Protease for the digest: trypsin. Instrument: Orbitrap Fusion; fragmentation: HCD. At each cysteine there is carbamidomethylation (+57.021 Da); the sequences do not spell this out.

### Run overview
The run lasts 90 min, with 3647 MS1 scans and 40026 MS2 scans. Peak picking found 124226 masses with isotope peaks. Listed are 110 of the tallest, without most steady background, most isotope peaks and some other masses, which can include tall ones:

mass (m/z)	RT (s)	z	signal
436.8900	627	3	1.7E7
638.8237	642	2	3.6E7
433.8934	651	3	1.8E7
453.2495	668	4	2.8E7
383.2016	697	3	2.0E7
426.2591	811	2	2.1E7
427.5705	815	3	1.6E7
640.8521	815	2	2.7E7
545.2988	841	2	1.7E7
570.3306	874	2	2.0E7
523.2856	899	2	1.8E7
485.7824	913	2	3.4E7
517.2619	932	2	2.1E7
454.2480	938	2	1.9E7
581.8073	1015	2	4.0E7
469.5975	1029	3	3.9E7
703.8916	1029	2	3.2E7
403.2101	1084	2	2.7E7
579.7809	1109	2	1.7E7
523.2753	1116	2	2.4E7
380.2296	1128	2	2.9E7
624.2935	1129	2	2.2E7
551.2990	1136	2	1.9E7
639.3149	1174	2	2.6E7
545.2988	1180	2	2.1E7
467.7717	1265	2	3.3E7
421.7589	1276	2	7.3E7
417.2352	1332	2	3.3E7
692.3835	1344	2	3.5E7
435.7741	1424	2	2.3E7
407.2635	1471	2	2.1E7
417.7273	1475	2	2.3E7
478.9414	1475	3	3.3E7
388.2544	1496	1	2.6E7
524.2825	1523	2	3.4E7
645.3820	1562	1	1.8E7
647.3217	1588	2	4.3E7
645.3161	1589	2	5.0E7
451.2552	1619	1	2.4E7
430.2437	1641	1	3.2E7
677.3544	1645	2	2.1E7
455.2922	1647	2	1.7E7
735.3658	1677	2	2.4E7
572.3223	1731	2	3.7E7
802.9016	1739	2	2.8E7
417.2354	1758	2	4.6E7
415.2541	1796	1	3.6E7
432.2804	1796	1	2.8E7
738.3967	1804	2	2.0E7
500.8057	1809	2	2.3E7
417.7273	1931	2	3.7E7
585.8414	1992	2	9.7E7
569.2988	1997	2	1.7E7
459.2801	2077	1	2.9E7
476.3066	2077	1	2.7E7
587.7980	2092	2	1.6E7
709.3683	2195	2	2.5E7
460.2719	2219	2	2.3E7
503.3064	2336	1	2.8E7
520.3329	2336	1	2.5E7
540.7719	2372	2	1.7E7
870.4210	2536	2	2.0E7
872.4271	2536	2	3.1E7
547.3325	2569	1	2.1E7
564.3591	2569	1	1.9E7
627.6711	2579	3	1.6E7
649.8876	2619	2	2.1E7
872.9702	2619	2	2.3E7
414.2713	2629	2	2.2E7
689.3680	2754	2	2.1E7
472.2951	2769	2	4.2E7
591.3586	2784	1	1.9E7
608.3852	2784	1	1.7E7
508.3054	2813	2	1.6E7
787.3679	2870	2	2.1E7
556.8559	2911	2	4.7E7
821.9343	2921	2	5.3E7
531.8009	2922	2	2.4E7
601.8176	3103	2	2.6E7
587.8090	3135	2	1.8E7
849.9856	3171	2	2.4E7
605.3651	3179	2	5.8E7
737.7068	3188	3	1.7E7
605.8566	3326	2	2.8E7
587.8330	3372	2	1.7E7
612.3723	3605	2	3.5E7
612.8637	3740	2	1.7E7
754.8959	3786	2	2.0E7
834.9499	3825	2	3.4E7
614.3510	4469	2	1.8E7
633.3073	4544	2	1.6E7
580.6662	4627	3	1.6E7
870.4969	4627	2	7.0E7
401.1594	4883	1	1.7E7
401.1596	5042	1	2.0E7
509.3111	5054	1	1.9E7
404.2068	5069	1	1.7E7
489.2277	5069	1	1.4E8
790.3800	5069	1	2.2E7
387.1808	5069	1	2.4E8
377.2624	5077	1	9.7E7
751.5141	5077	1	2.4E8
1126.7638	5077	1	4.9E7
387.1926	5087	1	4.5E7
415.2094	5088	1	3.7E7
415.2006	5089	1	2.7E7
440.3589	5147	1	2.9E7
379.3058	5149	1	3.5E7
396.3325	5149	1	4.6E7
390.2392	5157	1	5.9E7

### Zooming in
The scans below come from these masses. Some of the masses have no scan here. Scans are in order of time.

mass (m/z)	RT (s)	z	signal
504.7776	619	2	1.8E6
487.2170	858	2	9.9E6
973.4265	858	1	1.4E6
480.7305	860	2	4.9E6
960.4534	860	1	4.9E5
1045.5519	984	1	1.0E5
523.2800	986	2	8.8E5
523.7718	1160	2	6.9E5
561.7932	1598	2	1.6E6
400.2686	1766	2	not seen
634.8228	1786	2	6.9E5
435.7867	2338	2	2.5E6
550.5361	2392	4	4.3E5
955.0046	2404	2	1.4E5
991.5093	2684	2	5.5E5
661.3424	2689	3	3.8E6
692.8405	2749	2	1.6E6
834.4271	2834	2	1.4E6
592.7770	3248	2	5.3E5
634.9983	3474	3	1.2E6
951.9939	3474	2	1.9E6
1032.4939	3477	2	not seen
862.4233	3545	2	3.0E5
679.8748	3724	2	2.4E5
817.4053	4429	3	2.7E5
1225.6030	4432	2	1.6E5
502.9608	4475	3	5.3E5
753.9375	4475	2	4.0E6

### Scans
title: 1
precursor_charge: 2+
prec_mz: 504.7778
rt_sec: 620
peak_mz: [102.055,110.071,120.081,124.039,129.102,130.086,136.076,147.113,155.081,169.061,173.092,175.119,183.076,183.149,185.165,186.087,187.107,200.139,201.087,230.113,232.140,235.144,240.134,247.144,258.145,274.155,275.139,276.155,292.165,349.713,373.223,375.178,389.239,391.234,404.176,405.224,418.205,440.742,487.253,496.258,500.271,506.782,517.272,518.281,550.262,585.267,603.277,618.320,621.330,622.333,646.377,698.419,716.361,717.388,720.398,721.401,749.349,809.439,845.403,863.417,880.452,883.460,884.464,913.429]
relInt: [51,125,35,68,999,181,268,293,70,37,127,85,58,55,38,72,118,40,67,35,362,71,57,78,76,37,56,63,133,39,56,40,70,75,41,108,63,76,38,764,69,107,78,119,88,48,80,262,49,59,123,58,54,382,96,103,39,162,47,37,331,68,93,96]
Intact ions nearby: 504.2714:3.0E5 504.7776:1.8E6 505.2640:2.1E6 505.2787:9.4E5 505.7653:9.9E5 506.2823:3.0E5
Candidate peptides:
- KYVTVADGR	99%
Matched peaks:
* 136.076 = imm. Y
* 175.119 = y1
* 232.140 = y2
* 274.155 = b2-18
* 275.139 = b2-17
* 292.165 = b2
* 373.223 = b3-18
* 391.234 = b3
* 418.205 = y4
* 496.258 = prec-17(2+)
* 517.272 = y5
* 618.320 = y6
* 717.388 = y7
* 880.452 = y8

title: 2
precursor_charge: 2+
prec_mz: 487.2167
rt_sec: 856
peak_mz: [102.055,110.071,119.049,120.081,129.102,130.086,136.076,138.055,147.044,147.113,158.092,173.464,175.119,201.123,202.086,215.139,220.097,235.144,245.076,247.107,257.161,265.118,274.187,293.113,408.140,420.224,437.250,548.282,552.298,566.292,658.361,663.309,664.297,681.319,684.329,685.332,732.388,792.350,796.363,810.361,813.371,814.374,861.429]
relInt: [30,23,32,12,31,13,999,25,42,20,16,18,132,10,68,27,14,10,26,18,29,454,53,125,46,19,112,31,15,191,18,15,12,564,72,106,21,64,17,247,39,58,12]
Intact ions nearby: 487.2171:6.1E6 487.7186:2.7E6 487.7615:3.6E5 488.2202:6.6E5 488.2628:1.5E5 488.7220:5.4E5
Candidate peptides:
- YEDEYVR	99%
Matched peaks:
* 102.055 = imm. E
* 136.076 = imm. Y
* 158.092 = y1-17
* 175.119 = y1
* 245.076 = int. ED
* 257.161 = y2-17
* 265.118 = a2
* 274.187 = y2
* 293.113 = b2
* 408.140 = b3
* 420.224 = y3-17
* 437.250 = y3
* 548.282 = y4-18
* 566.292 = y4
* 663.309 = y5-18
* 664.297 = y5-17
* 681.319 = y5
* 792.350 = y6-18
* 810.361 = y6

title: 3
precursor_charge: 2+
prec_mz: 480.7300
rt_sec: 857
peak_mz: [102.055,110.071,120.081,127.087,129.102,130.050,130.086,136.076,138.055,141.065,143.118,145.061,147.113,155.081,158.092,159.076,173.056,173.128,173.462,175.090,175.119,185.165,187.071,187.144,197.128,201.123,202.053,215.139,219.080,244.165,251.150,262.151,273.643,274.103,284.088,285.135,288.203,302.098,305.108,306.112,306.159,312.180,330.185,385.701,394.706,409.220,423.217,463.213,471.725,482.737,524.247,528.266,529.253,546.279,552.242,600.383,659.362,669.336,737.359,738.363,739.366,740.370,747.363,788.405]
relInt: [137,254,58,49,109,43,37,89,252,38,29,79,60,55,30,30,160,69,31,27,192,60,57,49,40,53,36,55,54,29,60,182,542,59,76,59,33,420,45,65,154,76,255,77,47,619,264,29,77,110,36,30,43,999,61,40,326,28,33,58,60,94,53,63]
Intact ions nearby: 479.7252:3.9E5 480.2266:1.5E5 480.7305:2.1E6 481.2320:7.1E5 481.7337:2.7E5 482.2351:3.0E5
Candidate peptides:
- DGEIHFSR	99%
Matched peaks:
* 102.055 = imm. E
* 110.071 = imm. H
* 120.081 = imm. F
* 145.061 = a2
* 158.092 = y1-17
* 159.076 = int. GE-28
* 173.056 = b2
* 175.119 = y1
* 187.071 = int. GE
* 251.150 = int. IH
* 262.151 = y2
* 273.643 = y4(2+)
* 274.103 = a3
* 284.088 = b3-18
* 285.135 = int. HF
* 302.098 = b3
* 330.185 = y5(2+)
* 385.701 = y6-18(2+)
* 394.706 = y6(2+)
* 409.220 = y3
* 423.217 = y7(2+)
* 471.725 = prec-18(2+)
* 524.247 = a5
* 528.266 = y4-18
* 529.253 = y4-17
* 546.279 = y4
* 552.242 = b5
* 659.362 = y5
* 788.405 = y6

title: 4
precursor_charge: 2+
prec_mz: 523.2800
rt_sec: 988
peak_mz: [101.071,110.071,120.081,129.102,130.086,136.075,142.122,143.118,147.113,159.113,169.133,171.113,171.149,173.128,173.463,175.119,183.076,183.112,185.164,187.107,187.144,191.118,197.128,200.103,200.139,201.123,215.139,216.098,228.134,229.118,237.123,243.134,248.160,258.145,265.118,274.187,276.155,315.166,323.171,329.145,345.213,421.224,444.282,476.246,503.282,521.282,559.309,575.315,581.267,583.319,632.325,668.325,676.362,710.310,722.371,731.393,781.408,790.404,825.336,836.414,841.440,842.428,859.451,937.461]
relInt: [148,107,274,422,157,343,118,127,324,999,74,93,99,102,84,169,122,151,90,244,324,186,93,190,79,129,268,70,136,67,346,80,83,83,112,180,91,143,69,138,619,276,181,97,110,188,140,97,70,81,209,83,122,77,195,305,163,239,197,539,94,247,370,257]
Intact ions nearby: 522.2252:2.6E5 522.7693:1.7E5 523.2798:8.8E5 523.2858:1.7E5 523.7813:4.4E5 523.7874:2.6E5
Candidate peptides:
- SVQVENLEK	99%
Matched peaks:
* 101.071 = imm. Q
* 129.102 = y1-18
* 130.086 = y1-17
* 147.113 = y1
* 159.113 = a2
* 187.107 = b2
* 258.145 = y2-18
* 276.155 = y2
* 315.166 = b3
* 421.224 = y7-18(2+)
* 503.282 = y4
* 632.325 = y5
* 731.393 = y6
* 841.440 = y7-18
* 842.428 = y7-17
* 859.451 = y7

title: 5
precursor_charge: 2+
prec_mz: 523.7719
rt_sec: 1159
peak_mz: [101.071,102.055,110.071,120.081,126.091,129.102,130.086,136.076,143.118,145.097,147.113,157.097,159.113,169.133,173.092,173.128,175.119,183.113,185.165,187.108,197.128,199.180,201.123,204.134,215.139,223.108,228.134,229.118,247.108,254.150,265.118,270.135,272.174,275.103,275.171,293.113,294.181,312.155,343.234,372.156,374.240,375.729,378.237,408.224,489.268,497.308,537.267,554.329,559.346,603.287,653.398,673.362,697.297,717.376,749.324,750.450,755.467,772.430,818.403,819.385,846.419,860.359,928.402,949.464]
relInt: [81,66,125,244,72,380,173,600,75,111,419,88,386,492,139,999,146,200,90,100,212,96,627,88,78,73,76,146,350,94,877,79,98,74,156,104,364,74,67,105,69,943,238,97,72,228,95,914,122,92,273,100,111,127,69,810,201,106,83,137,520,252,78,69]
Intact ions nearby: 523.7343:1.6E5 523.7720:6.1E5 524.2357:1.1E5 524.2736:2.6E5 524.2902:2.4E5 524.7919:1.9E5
Candidate peptides:
- TVEDIDVAGK	99%
Matched peaks:
* 102.055 = imm. E
* 129.102 = y1-18
* 130.086 = y1-17
* 147.113 = y1
* 173.128 = a2
* 183.113 = b2-18
* 187.108 = y2-17
* 201.123 = b2
* 204.134 = y2
* 228.134 = int. VAG
* 275.171 = y3
* 312.155 = b3-18
* 374.240 = y4
* 489.268 = y5
* 717.376 = y7
* 846.419 = y8

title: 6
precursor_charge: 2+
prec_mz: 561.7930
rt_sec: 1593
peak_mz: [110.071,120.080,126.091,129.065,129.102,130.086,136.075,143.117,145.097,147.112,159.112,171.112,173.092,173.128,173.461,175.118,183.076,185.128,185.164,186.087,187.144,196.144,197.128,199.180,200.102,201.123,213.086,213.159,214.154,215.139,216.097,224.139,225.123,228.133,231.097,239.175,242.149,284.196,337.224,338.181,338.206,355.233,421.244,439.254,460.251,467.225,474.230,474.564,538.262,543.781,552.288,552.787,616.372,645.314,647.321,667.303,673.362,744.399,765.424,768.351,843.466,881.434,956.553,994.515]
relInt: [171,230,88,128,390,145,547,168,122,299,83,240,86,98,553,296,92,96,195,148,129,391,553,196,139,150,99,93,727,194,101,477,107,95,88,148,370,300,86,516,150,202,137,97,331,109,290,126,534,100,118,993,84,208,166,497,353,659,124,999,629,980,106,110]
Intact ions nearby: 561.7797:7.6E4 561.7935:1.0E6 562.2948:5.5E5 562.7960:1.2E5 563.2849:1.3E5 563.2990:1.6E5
Candidate peptides:
- QLLTEAEYR	99%
Matched peaks:
* 136.075 = imm. Y
* 175.118 = y1
* 187.144 = int. LT-28
* 197.128 = int. LT-18
* 213.086 = int. TE-18
* 214.154 = a2
* 215.139 = int. LT
* 224.139 = b2-18
* 225.123 = b2-17
* 231.097 = int. TE
* 242.149 = b2
* 337.224 = b3-18
* 338.181 = y2
* 338.206 = b3-17
* 355.233 = b3
* 439.254 = b4-17
* 467.225 = y3
* 538.262 = y4
* 552.787 = prec-18(2+)
* 667.303 = y5
* 768.351 = y6
* 881.434 = y7
* 994.515 = y8

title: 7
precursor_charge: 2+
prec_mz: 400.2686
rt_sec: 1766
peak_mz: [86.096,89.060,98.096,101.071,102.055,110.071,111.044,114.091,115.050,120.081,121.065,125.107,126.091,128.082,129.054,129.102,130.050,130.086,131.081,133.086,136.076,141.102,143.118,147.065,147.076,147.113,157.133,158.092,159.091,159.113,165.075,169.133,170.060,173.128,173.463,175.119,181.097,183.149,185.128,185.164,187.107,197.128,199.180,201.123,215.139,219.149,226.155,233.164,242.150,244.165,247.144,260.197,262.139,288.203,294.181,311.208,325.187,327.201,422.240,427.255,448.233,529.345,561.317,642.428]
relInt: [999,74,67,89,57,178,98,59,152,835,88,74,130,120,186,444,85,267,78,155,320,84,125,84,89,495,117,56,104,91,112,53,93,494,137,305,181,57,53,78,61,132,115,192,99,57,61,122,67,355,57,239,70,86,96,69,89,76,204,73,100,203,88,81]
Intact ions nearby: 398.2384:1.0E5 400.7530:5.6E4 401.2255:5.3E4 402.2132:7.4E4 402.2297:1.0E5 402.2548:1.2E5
Candidate peptides: not identified

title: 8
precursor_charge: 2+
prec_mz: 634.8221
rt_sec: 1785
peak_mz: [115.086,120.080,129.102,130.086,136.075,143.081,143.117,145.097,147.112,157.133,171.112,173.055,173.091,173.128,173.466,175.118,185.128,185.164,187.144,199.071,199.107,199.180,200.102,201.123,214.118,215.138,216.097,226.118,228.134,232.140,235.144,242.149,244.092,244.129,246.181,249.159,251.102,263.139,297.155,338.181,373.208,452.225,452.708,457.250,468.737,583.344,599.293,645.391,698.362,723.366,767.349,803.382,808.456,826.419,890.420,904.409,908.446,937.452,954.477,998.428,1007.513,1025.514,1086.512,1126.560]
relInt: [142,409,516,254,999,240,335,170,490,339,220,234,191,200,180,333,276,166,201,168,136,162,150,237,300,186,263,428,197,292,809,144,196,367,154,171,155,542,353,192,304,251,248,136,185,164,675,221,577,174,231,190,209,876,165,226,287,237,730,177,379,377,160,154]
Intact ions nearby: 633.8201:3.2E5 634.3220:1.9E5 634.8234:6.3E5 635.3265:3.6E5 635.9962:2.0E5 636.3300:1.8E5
Candidate peptides:
- AATAQQVFNYR	99%
Matched peaks:
* 115.086 = a2
* 120.080 = imm. F
* 136.075 = imm. Y
* 143.081 = b2
* 175.118 = y1
* 226.118 = b3-18
* 244.129 = b3
* 297.155 = b4-18
* 338.181 = y2
* 452.225 = y3
* 599.293 = y4
* 698.362 = y5
* 826.419 = y6
* 937.452 = y7-17
* 954.477 = y7
* 1025.514 = y8
* 1126.560 = y9

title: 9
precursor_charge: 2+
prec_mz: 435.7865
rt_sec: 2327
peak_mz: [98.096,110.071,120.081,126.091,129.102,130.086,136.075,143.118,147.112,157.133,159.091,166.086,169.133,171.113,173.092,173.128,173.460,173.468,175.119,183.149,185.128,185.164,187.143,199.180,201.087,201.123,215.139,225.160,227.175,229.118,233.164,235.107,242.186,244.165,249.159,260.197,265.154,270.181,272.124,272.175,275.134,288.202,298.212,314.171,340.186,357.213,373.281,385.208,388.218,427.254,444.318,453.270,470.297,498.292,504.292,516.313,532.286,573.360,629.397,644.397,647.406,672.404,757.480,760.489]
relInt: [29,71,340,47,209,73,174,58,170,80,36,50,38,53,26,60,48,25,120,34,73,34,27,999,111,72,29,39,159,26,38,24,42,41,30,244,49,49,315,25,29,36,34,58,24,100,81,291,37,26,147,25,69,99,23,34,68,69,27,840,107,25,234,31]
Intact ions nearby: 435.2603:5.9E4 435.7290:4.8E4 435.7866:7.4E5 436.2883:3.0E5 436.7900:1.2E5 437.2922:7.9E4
Candidate peptides:
- IIAEALLK	99%
Matched peaks:
* 129.102 = y1-18
* 130.086 = y1-17
* 147.112 = y1
* 157.133 = int. IA-28
* 173.092 = int. AE-28
* 185.128 = int. IA
* 199.180 = a2
* 201.087 = int. AE
* 227.175 = b2
* 242.186 = y2-18
* 260.197 = y2
* 272.124 = int. AEA
* 298.212 = b3
* 314.171 = int. IAE
* 373.281 = y3
* 385.208 = int. IAEA
* 427.254 = b4
* 444.318 = y4
* 470.297 = a5
* 498.292 = b5
* 573.360 = y5
* 644.397 = y6
* 757.480 = y7

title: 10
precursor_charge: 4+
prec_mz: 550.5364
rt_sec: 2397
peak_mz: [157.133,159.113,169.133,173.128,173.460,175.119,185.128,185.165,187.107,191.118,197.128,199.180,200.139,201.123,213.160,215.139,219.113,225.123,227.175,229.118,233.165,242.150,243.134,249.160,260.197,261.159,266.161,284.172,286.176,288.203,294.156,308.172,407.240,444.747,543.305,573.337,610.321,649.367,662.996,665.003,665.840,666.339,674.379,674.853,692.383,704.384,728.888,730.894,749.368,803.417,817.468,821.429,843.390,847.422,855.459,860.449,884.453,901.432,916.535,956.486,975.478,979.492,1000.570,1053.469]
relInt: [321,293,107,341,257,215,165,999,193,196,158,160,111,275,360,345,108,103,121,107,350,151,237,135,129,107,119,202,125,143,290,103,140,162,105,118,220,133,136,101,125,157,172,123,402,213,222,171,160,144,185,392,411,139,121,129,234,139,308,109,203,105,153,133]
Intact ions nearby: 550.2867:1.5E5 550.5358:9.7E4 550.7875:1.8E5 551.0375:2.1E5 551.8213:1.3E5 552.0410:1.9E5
Candidate peptides:
- LVVGHILECEDIEGTHLHK	45%
- IVVGHILECEDIEGTHLHK	45%
Mass alone cannot separate the I and L versions.
Matched peaks, assuming the first:
* 185.165 = a2
* 213.160 = b2
* 266.161 = y2-18
* 284.172 = y2
* 294.156 = int. VGH
* 308.172 = int. GHI
* 407.240 = int. VGHI
* 662.996 = y17(3+)
* 674.379 = y6-18
* 692.383 = y6
* 803.417 = y7-18
* 821.429 = y7
* 847.422 = y14(2+)

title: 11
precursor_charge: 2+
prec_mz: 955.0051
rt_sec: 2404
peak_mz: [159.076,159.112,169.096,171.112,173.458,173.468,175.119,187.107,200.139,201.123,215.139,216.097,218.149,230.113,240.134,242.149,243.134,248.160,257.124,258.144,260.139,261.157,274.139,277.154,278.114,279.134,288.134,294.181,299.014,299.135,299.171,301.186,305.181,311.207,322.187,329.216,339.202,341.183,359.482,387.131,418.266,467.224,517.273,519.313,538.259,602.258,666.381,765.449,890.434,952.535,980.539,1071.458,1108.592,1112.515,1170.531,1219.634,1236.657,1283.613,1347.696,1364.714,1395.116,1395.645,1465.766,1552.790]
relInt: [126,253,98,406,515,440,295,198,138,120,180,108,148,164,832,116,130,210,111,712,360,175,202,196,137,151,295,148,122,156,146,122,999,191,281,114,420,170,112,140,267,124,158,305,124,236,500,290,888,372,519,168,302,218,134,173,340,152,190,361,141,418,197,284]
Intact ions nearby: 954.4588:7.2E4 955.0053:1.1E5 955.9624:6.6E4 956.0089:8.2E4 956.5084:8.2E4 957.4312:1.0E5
Candidate peptides:
- AVSVSTQQQSQVFTISAK	99%
Matched peaks:
* 159.076 = int. SA
* 159.112 = int. VS-28
* 169.096 = int. VS-18
* 171.112 = b2
* 187.107 = int. VS
* 200.139 = y2-18
* 201.123 = y2-17
* 215.139 = int. TI
* 216.097 = int. QS
* 218.149 = y2
* 230.113 = int. TQ
* 240.134 = b3-18
* 257.124 = int. QQ
* 258.144 = b3
* 274.139 = int. SVS
* 305.181 = y3
* 339.202 = b4-18
* 418.266 = y4
* 519.313 = y5
* 666.381 = y6
* 765.449 = y7
* 980.539 = y9
* 1108.592 = y10
* 1219.634 = y11-17
* 1236.657 = y11
* 1347.696 = y12-17
* 1364.714 = y12
* 1465.766 = y13
* 1552.790 = y14

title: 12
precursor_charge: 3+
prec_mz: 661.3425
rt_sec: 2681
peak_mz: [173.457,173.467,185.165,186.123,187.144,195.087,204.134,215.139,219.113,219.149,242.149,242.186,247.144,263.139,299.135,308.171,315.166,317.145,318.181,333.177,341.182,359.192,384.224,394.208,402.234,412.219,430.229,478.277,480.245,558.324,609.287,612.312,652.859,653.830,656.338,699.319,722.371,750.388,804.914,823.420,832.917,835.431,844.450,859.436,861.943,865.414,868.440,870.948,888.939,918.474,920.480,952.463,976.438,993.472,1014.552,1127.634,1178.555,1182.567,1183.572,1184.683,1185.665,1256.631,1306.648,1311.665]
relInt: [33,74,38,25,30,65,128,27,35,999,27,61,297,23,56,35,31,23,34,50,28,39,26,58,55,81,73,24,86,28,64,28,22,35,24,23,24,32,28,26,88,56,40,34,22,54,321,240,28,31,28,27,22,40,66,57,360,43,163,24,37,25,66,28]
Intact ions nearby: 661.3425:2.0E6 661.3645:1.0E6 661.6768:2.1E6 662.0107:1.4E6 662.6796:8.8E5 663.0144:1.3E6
Candidate peptides:
- FVAGSTLKPEETIEFEGK	99%
Matched peaks:
* 186.123 = y2-18
* 187.144 = int. TL-28
* 204.134 = y2
* 215.139 = int. TL
* 219.149 = a2
* 242.186 = int. LK
* 247.144 = b2
* 315.166 = y3-18
* 317.145 = int. AGST
* 318.181 = b3
* 333.177 = y3
* 359.192 = int. GSTL
* 480.245 = y4
* 609.287 = y5
* 653.830 = y11(2+)
* 699.319 = int. PEETIE
* 722.371 = y6
* 823.420 = y7
* 832.917 = y15(2+)
* 859.436 = y16-18(2+)
* 868.440 = y16(2+)
* 952.463 = y8
* 1178.555 = y10
* 1306.648 = y11

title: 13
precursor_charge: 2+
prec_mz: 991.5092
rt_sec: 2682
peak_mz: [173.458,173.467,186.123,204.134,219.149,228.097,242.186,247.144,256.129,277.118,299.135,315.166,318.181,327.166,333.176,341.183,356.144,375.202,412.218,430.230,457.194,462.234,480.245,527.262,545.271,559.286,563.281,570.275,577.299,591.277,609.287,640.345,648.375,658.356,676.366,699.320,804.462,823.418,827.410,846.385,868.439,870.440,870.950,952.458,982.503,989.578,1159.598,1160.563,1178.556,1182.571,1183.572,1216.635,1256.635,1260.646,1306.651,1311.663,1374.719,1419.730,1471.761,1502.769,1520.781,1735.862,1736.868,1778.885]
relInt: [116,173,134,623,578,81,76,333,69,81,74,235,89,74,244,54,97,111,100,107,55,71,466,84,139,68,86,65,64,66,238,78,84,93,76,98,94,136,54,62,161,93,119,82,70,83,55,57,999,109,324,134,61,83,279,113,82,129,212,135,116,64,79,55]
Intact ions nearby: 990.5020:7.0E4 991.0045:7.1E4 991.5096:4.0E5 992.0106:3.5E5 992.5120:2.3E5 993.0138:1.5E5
Same neutral mass as scan 12, at another charge and at about the same time. The peaks in common include scan 12's y3, y4, y5, y7, y8, y10, y11 and y16(2+).
Candidate peptides:
- FVAGSTLKPEETIEFEGK	99%
Matched peaks:
* 186.123 = y2-18
* 204.134 = y2
* 219.149 = a2
* 242.186 = int. LK
* 247.144 = b2
* 277.118 = int. EF
* 315.166 = y3-18
* 318.181 = b3
* 333.176 = y3
* 356.144 = int. PEE
* 375.202 = b4
* 457.194 = int. PEET
* 462.234 = b5
* 480.245 = y4
* 545.271 = b6-18
* 563.281 = b6
* 570.275 = int. PEETI
* 591.277 = y5-18
* 609.287 = y5
* 648.375 = a7
* 658.356 = b7-18
* 676.366 = b7
* 699.320 = int. PEETIE
* 804.462 = b8
* 823.418 = y7
* 868.439 = y16(2+)
* 952.458 = y8
* 982.503 = prec-18(2+)
* 1159.598 = b11
* 1178.556 = y10
* 1260.646 = b12
* 1306.651 = y11
* 1419.730 = y12
* 1502.769 = b14
* 1520.781 = y13
* 1735.862 = y16
* 1736.868 = y16 iso1
* 1778.885 = b16

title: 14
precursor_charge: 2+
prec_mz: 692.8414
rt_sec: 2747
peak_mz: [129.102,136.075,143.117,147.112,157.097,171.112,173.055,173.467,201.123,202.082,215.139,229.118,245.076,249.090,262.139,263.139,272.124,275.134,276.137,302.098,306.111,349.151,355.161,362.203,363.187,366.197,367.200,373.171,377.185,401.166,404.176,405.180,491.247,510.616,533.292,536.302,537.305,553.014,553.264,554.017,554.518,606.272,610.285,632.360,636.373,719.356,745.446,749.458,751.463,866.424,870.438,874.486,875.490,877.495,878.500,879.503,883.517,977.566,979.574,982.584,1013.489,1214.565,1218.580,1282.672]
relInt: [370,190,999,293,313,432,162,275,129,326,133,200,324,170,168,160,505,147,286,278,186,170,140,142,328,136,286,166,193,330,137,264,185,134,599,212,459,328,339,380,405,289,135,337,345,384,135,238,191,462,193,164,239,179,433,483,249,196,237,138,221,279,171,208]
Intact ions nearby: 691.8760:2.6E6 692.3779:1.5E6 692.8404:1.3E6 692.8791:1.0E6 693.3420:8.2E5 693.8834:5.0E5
Candidate peptides:
- AVSNFFLDENTK	99%
Matched peaks:
* 129.102 = y1-18
* 143.117 = a2
* 147.112 = y1
* 171.112 = b2
* 349.151 = int. SNF
* 355.161 = b4-17
* 362.203 = y3
* 491.247 = y4
* 606.272 = y5
* 719.356 = y6
* 866.424 = y7
* 1013.489 = y8
* 1214.565 = y10

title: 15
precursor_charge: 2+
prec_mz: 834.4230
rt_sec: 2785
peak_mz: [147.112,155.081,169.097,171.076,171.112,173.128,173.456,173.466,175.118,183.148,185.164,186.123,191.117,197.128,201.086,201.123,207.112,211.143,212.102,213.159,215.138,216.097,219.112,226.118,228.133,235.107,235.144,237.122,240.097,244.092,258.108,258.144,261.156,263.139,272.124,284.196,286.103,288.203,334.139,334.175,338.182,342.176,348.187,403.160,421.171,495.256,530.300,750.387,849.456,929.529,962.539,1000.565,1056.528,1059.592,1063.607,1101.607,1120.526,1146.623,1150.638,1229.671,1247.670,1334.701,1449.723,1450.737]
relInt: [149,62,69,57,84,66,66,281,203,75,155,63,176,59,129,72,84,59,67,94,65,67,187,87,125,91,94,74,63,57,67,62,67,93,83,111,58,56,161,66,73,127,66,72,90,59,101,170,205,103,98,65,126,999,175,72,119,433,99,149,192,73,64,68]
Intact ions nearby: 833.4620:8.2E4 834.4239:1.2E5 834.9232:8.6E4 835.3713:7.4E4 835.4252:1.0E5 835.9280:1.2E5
Candidate peptides:
- FADSTSPIVNNALYR	99%
Matched peaks:
* 175.118 = y1
* 183.148 = int. PI-28
* 185.164 = int. IV-28
* 191.117 = a2
* 211.143 = int. PI
* 213.159 = int. IV
* 219.112 = b2
* 334.139 = b3
* 338.182 = y2
* 403.160 = b4-18
* 421.171 = b4
* 530.300 = y9(2+)
* 750.387 = y6
* 849.456 = y7
* 962.539 = y8
* 1059.592 = y9
* 1146.623 = y10
* 1229.671 = y11-18
* 1247.670 = y11
* 1334.701 = y12
* 1449.723 = y13
* 1450.737 = y13 iso1

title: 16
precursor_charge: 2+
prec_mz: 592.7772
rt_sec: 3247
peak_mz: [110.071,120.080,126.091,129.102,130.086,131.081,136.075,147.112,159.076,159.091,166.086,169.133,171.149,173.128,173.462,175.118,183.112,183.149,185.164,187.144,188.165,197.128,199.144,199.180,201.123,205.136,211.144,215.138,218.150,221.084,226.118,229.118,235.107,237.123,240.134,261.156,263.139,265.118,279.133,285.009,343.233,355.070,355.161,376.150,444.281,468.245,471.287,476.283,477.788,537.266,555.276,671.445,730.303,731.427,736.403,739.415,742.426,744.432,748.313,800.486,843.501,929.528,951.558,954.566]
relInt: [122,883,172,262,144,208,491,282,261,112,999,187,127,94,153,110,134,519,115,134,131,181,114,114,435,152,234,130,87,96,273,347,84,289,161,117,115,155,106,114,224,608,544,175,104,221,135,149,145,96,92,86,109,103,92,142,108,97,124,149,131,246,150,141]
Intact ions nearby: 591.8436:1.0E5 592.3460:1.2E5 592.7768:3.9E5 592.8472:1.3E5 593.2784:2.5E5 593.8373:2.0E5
Candidate peptides:
- EYTPQEISAF	65%
Matched peaks:
* 120.080 = imm. F
* 136.075 = imm. Y
* 166.086 = y1
* 237.123 = y2
* 265.118 = a2
* 355.161 = int. PQE
* 376.150 = b3-18
* 468.245 = int. PQEI
* 555.276 = int. PQEIS
* 730.303 = b6-18
* 748.313 = b6

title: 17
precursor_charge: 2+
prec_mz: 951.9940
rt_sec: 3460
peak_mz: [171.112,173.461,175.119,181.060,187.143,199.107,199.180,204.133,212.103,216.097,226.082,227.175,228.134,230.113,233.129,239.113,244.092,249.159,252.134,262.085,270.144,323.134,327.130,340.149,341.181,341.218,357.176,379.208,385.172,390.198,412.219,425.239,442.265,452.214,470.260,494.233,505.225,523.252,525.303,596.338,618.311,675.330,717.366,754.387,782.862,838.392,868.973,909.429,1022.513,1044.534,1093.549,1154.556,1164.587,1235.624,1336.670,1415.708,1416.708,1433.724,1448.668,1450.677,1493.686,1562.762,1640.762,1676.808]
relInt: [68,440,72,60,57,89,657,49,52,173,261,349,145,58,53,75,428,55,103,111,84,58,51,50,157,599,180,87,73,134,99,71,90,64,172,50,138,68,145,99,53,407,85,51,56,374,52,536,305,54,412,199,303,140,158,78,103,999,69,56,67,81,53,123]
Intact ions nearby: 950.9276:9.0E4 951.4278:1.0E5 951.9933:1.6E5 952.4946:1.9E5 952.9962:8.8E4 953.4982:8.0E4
Candidate peptides:
- IINEPTAAALAYGLDNEK	99%
Matched peaks:
* 171.112 = int. GL
* 199.107 = int. PT
* 199.180 = a2
* 216.097 = int. NE-28
* 226.082 = int. NE-18
* 227.175 = b2
* 228.134 = int. IN
* 244.092 = int. NE
* 252.134 = int. PTA-18
* 270.144 = int. PTA
* 341.181 = int. PTAA
* 341.218 = b3
* 357.176 = int. INE
* 390.198 = y3
* 412.219 = int. PTAAA
* 442.265 = a4
* 470.260 = b4
* 505.225 = y4
* 525.303 = int. PTAAAL
* 618.311 = y5
* 675.330 = y6
* 717.366 = y14(2+)
* 838.392 = y7
* 909.429 = y8
* 1022.513 = y9
* 1093.549 = y10
* 1164.587 = y11
* 1235.624 = y12
* 1336.670 = y13
* 1415.708 = y14-18
* 1416.708 = y14-17
* 1433.724 = y14
* 1562.762 = y15
* 1676.808 = y16

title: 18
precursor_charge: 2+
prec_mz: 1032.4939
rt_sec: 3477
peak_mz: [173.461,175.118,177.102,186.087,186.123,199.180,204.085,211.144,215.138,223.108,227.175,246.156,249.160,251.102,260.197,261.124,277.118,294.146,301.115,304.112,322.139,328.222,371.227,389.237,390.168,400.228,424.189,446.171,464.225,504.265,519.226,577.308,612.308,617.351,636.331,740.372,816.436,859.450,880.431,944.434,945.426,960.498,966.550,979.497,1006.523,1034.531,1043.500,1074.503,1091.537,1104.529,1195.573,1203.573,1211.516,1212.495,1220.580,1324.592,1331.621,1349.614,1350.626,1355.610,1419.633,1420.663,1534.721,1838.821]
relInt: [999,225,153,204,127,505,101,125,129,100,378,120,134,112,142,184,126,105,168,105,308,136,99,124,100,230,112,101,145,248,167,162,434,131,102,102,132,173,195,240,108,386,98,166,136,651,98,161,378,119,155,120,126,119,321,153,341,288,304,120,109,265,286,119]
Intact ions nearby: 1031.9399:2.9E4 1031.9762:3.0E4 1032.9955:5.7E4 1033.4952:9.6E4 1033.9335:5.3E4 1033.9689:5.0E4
Candidate peptides:
- LLTSDNAEEMTNQIDELK	99%
Matched peaks:
* 199.180 = a2
* 227.175 = b2
* 260.197 = y2
* 301.115 = int. DNA
* 304.112 = int. TSD
* 328.222 = b3
* 371.227 = y3-18
* 389.237 = y3
* 504.265 = y4
* 617.351 = y5
* 859.450 = y7
* 960.498 = y8
* 1074.503 = y9-17
* 1091.537 = y9
* 1220.580 = y10
* 1331.621 = y11-18
* 1349.614 = y11
* 1350.626 = y11 iso1
* 1420.663 = y12

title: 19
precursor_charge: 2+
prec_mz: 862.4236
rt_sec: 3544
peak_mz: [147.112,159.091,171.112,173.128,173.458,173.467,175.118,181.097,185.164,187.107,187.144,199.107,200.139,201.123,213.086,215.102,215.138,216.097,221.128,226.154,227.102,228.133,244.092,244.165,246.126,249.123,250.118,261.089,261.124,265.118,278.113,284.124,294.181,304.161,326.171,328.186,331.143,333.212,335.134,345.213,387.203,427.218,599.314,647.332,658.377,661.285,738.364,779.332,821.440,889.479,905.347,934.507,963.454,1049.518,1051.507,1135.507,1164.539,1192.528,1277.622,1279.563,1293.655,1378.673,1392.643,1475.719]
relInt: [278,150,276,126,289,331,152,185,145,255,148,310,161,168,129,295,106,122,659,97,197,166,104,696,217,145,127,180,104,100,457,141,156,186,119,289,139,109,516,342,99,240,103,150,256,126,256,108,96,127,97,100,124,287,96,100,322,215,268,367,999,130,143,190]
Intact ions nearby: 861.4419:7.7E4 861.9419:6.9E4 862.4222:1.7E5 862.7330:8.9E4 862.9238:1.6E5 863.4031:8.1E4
Candidate peptides:
- TFPTLDCSACILTPK	99%
Matched peaks:
* 147.112 = y1
* 221.128 = a2
* 226.154 = y2-18
* 244.165 = y2
* 249.123 = b2
* 328.186 = y3-17
* 345.213 = y3
* 387.203 = int. CIL
* 427.218 = int. PTLD
* 738.364 = y13(2+)
* 889.479 = y8
* 1049.518 = y9
* 1164.539 = y10
* 1277.622 = y11
* 1378.673 = y12
* 1475.719 = y13

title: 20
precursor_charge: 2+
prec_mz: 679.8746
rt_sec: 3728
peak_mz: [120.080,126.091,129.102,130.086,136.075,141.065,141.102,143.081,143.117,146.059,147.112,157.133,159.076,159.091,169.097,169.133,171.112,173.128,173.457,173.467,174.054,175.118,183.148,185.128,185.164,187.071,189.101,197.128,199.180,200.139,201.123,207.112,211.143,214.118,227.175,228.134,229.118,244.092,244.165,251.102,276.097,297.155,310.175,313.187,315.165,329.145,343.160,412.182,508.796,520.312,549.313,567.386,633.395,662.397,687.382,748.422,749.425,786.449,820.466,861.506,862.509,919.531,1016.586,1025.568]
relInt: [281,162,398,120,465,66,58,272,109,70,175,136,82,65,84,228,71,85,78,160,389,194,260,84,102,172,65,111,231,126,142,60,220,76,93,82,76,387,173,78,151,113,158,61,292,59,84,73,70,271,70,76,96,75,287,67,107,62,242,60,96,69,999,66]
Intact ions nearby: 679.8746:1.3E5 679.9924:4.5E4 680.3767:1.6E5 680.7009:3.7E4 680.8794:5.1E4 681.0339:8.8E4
Candidate peptides:
- GEGVPVSAIIFGGR	99%
Matched peaks:
* 120.080 = imm. F
* 159.076 = a2
* 175.118 = y1
* 187.071 = b2
* 244.092 = b3
* 315.165 = a4
* 343.160 = b4
* 508.796 = y10(2+)
* 549.313 = y5
* 662.397 = y6
* 820.466 = y8
* 919.531 = y9
* 1016.586 = y10

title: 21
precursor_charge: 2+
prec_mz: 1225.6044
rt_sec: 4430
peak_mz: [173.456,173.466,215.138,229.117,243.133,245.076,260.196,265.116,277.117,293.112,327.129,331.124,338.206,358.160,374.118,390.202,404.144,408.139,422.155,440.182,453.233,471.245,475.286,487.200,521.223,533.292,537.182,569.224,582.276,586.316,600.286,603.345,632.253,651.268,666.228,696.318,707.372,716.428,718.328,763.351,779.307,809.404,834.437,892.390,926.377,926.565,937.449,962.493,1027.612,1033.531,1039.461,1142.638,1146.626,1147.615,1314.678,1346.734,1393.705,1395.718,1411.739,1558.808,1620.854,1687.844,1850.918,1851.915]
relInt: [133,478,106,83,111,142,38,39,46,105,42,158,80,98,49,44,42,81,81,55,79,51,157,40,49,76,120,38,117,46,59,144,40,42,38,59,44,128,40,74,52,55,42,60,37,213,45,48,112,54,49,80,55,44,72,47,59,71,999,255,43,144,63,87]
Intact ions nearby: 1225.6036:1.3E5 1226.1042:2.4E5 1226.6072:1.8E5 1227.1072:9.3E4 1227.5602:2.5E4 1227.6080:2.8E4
Candidate peptides:
- ELLDEYEFPGDDTPIIQGSALK	99%
Matched peaks:
* 215.138 = a2
* 229.117 = int. LD
* 243.133 = b2
* 245.076 = int. DE
* 260.196 = y2
* 265.116 = int. EY-28
* 277.117 = int. EF
* 293.112 = int. EY
* 338.206 = b3-18
* 358.160 = int. LDE
* 404.144 = int. EYE-18
* 408.139 = int. DEY
* 422.155 = int. EYE
* 440.182 = int. YEF
* 453.233 = b4-18
* 471.245 = b4
* 475.286 = y5
* 521.223 = int. LDEY
* 537.182 = int. DEYE
* 569.224 = int. EYEF
* 582.276 = b5-18
* 586.316 = y6-17
* 600.286 = b5
* 603.345 = y6
* 716.428 = y7
* 763.351 = b6
* 892.390 = b7
* 926.565 = y9
* 1027.612 = y10
* 1039.461 = b8
* 1142.638 = y11
* 1314.678 = y13
* 1411.739 = y14
* 1558.808 = y15
* 1687.844 = y16
* 1850.918 = y17
* 1851.915 = y17 iso1

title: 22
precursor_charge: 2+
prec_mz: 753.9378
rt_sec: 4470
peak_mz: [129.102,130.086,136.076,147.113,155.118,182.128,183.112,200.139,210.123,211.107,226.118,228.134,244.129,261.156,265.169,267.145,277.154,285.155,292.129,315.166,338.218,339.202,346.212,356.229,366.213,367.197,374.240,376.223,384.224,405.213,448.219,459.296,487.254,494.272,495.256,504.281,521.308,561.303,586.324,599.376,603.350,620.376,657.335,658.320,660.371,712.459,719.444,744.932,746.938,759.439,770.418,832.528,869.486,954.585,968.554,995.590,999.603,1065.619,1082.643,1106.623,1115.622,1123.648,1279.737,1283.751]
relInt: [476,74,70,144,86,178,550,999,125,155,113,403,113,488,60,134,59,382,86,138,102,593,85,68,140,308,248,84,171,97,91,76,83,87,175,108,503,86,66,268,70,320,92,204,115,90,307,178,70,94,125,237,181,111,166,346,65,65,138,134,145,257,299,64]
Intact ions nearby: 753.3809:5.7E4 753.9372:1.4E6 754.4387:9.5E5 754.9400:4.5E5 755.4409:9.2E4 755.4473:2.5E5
Candidate peptides:
- QVGVQYIVVFLNK	99%
Matched peaks:
* 129.102 = y1-18
* 130.086 = y1-17
* 136.076 = imm. Y
* 147.113 = y1
* 200.139 = a2
* 210.123 = b2-18
* 211.107 = b2-17
* 228.134 = b2
* 244.129 = y2-17
* 261.156 = y2
* 267.145 = b3-18
* 277.154 = int. YI
* 285.155 = b3
* 292.129 = int. QY
* 346.212 = int. VVF
* 356.229 = y3-18
* 366.213 = b4-18
* 367.197 = b4-17
* 374.240 = y3
* 376.223 = int. YIV
* 384.224 = b4
* 405.213 = int. QYI
* 448.219 = int. GVQY
* 459.296 = int. IVVF
* 494.272 = b5-18
* 495.256 = b5-17
* 504.281 = y4-17
* 521.308 = y4
* 603.350 = y5-17
* 620.376 = y5
* 657.335 = b6-18
* 658.320 = b6-17
* 719.444 = y6
* 744.932 = prec-18(2+)
* 770.418 = b7-18
* 832.528 = y7
* 869.486 = b8-18
* 968.554 = b9-18
* 995.590 = y8
* 1106.623 = y9-17
* 1115.622 = b10-18
* 1123.648 = y9
* 1279.737 = y11

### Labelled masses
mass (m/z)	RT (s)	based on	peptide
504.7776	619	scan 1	KYVTVADGR
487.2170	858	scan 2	YEDEYVR
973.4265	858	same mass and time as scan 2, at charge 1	YEDEYVR
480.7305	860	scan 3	DGEIHFSR
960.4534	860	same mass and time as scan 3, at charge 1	DGEIHFSR
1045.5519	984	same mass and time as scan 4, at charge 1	SVQVENLEK
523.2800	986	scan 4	SVQVENLEK
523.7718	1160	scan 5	TVEDIDVAGK
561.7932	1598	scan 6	QLLTEAEYR
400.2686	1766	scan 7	unknown
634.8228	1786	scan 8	AATAQQVFNYR
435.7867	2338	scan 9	IIAEALLK
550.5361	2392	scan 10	LVVGHILECEDIEGTHLHK (I or L uncertain)
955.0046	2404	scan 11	AVSVSTQQQSQVFTISAK
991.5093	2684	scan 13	FVAGSTLKPEETIEFEGK
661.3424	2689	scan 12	FVAGSTLKPEETIEFEGK
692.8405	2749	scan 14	AVSNFFLDENTK
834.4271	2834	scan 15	FADSTSPIVNNALYR
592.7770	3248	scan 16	EYTPQEISAF (uncertain)
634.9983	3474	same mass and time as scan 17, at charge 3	IINEPTAAALAYGLDNEK
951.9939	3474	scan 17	IINEPTAAALAYGLDNEK
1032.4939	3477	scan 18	LLTSDNAEEMTNQIDELK
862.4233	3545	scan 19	TFPTLDCSACILTPK
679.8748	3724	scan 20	GEGVPVSAIIFGGR
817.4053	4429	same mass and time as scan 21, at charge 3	ELLDEYEFPGDDTPIIQGSALK
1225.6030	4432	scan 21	ELLDEYEFPGDDTPIIQGSALK
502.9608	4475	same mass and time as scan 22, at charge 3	QVGVQYIVVFLNK
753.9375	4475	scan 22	QVGVQYIVVFLNK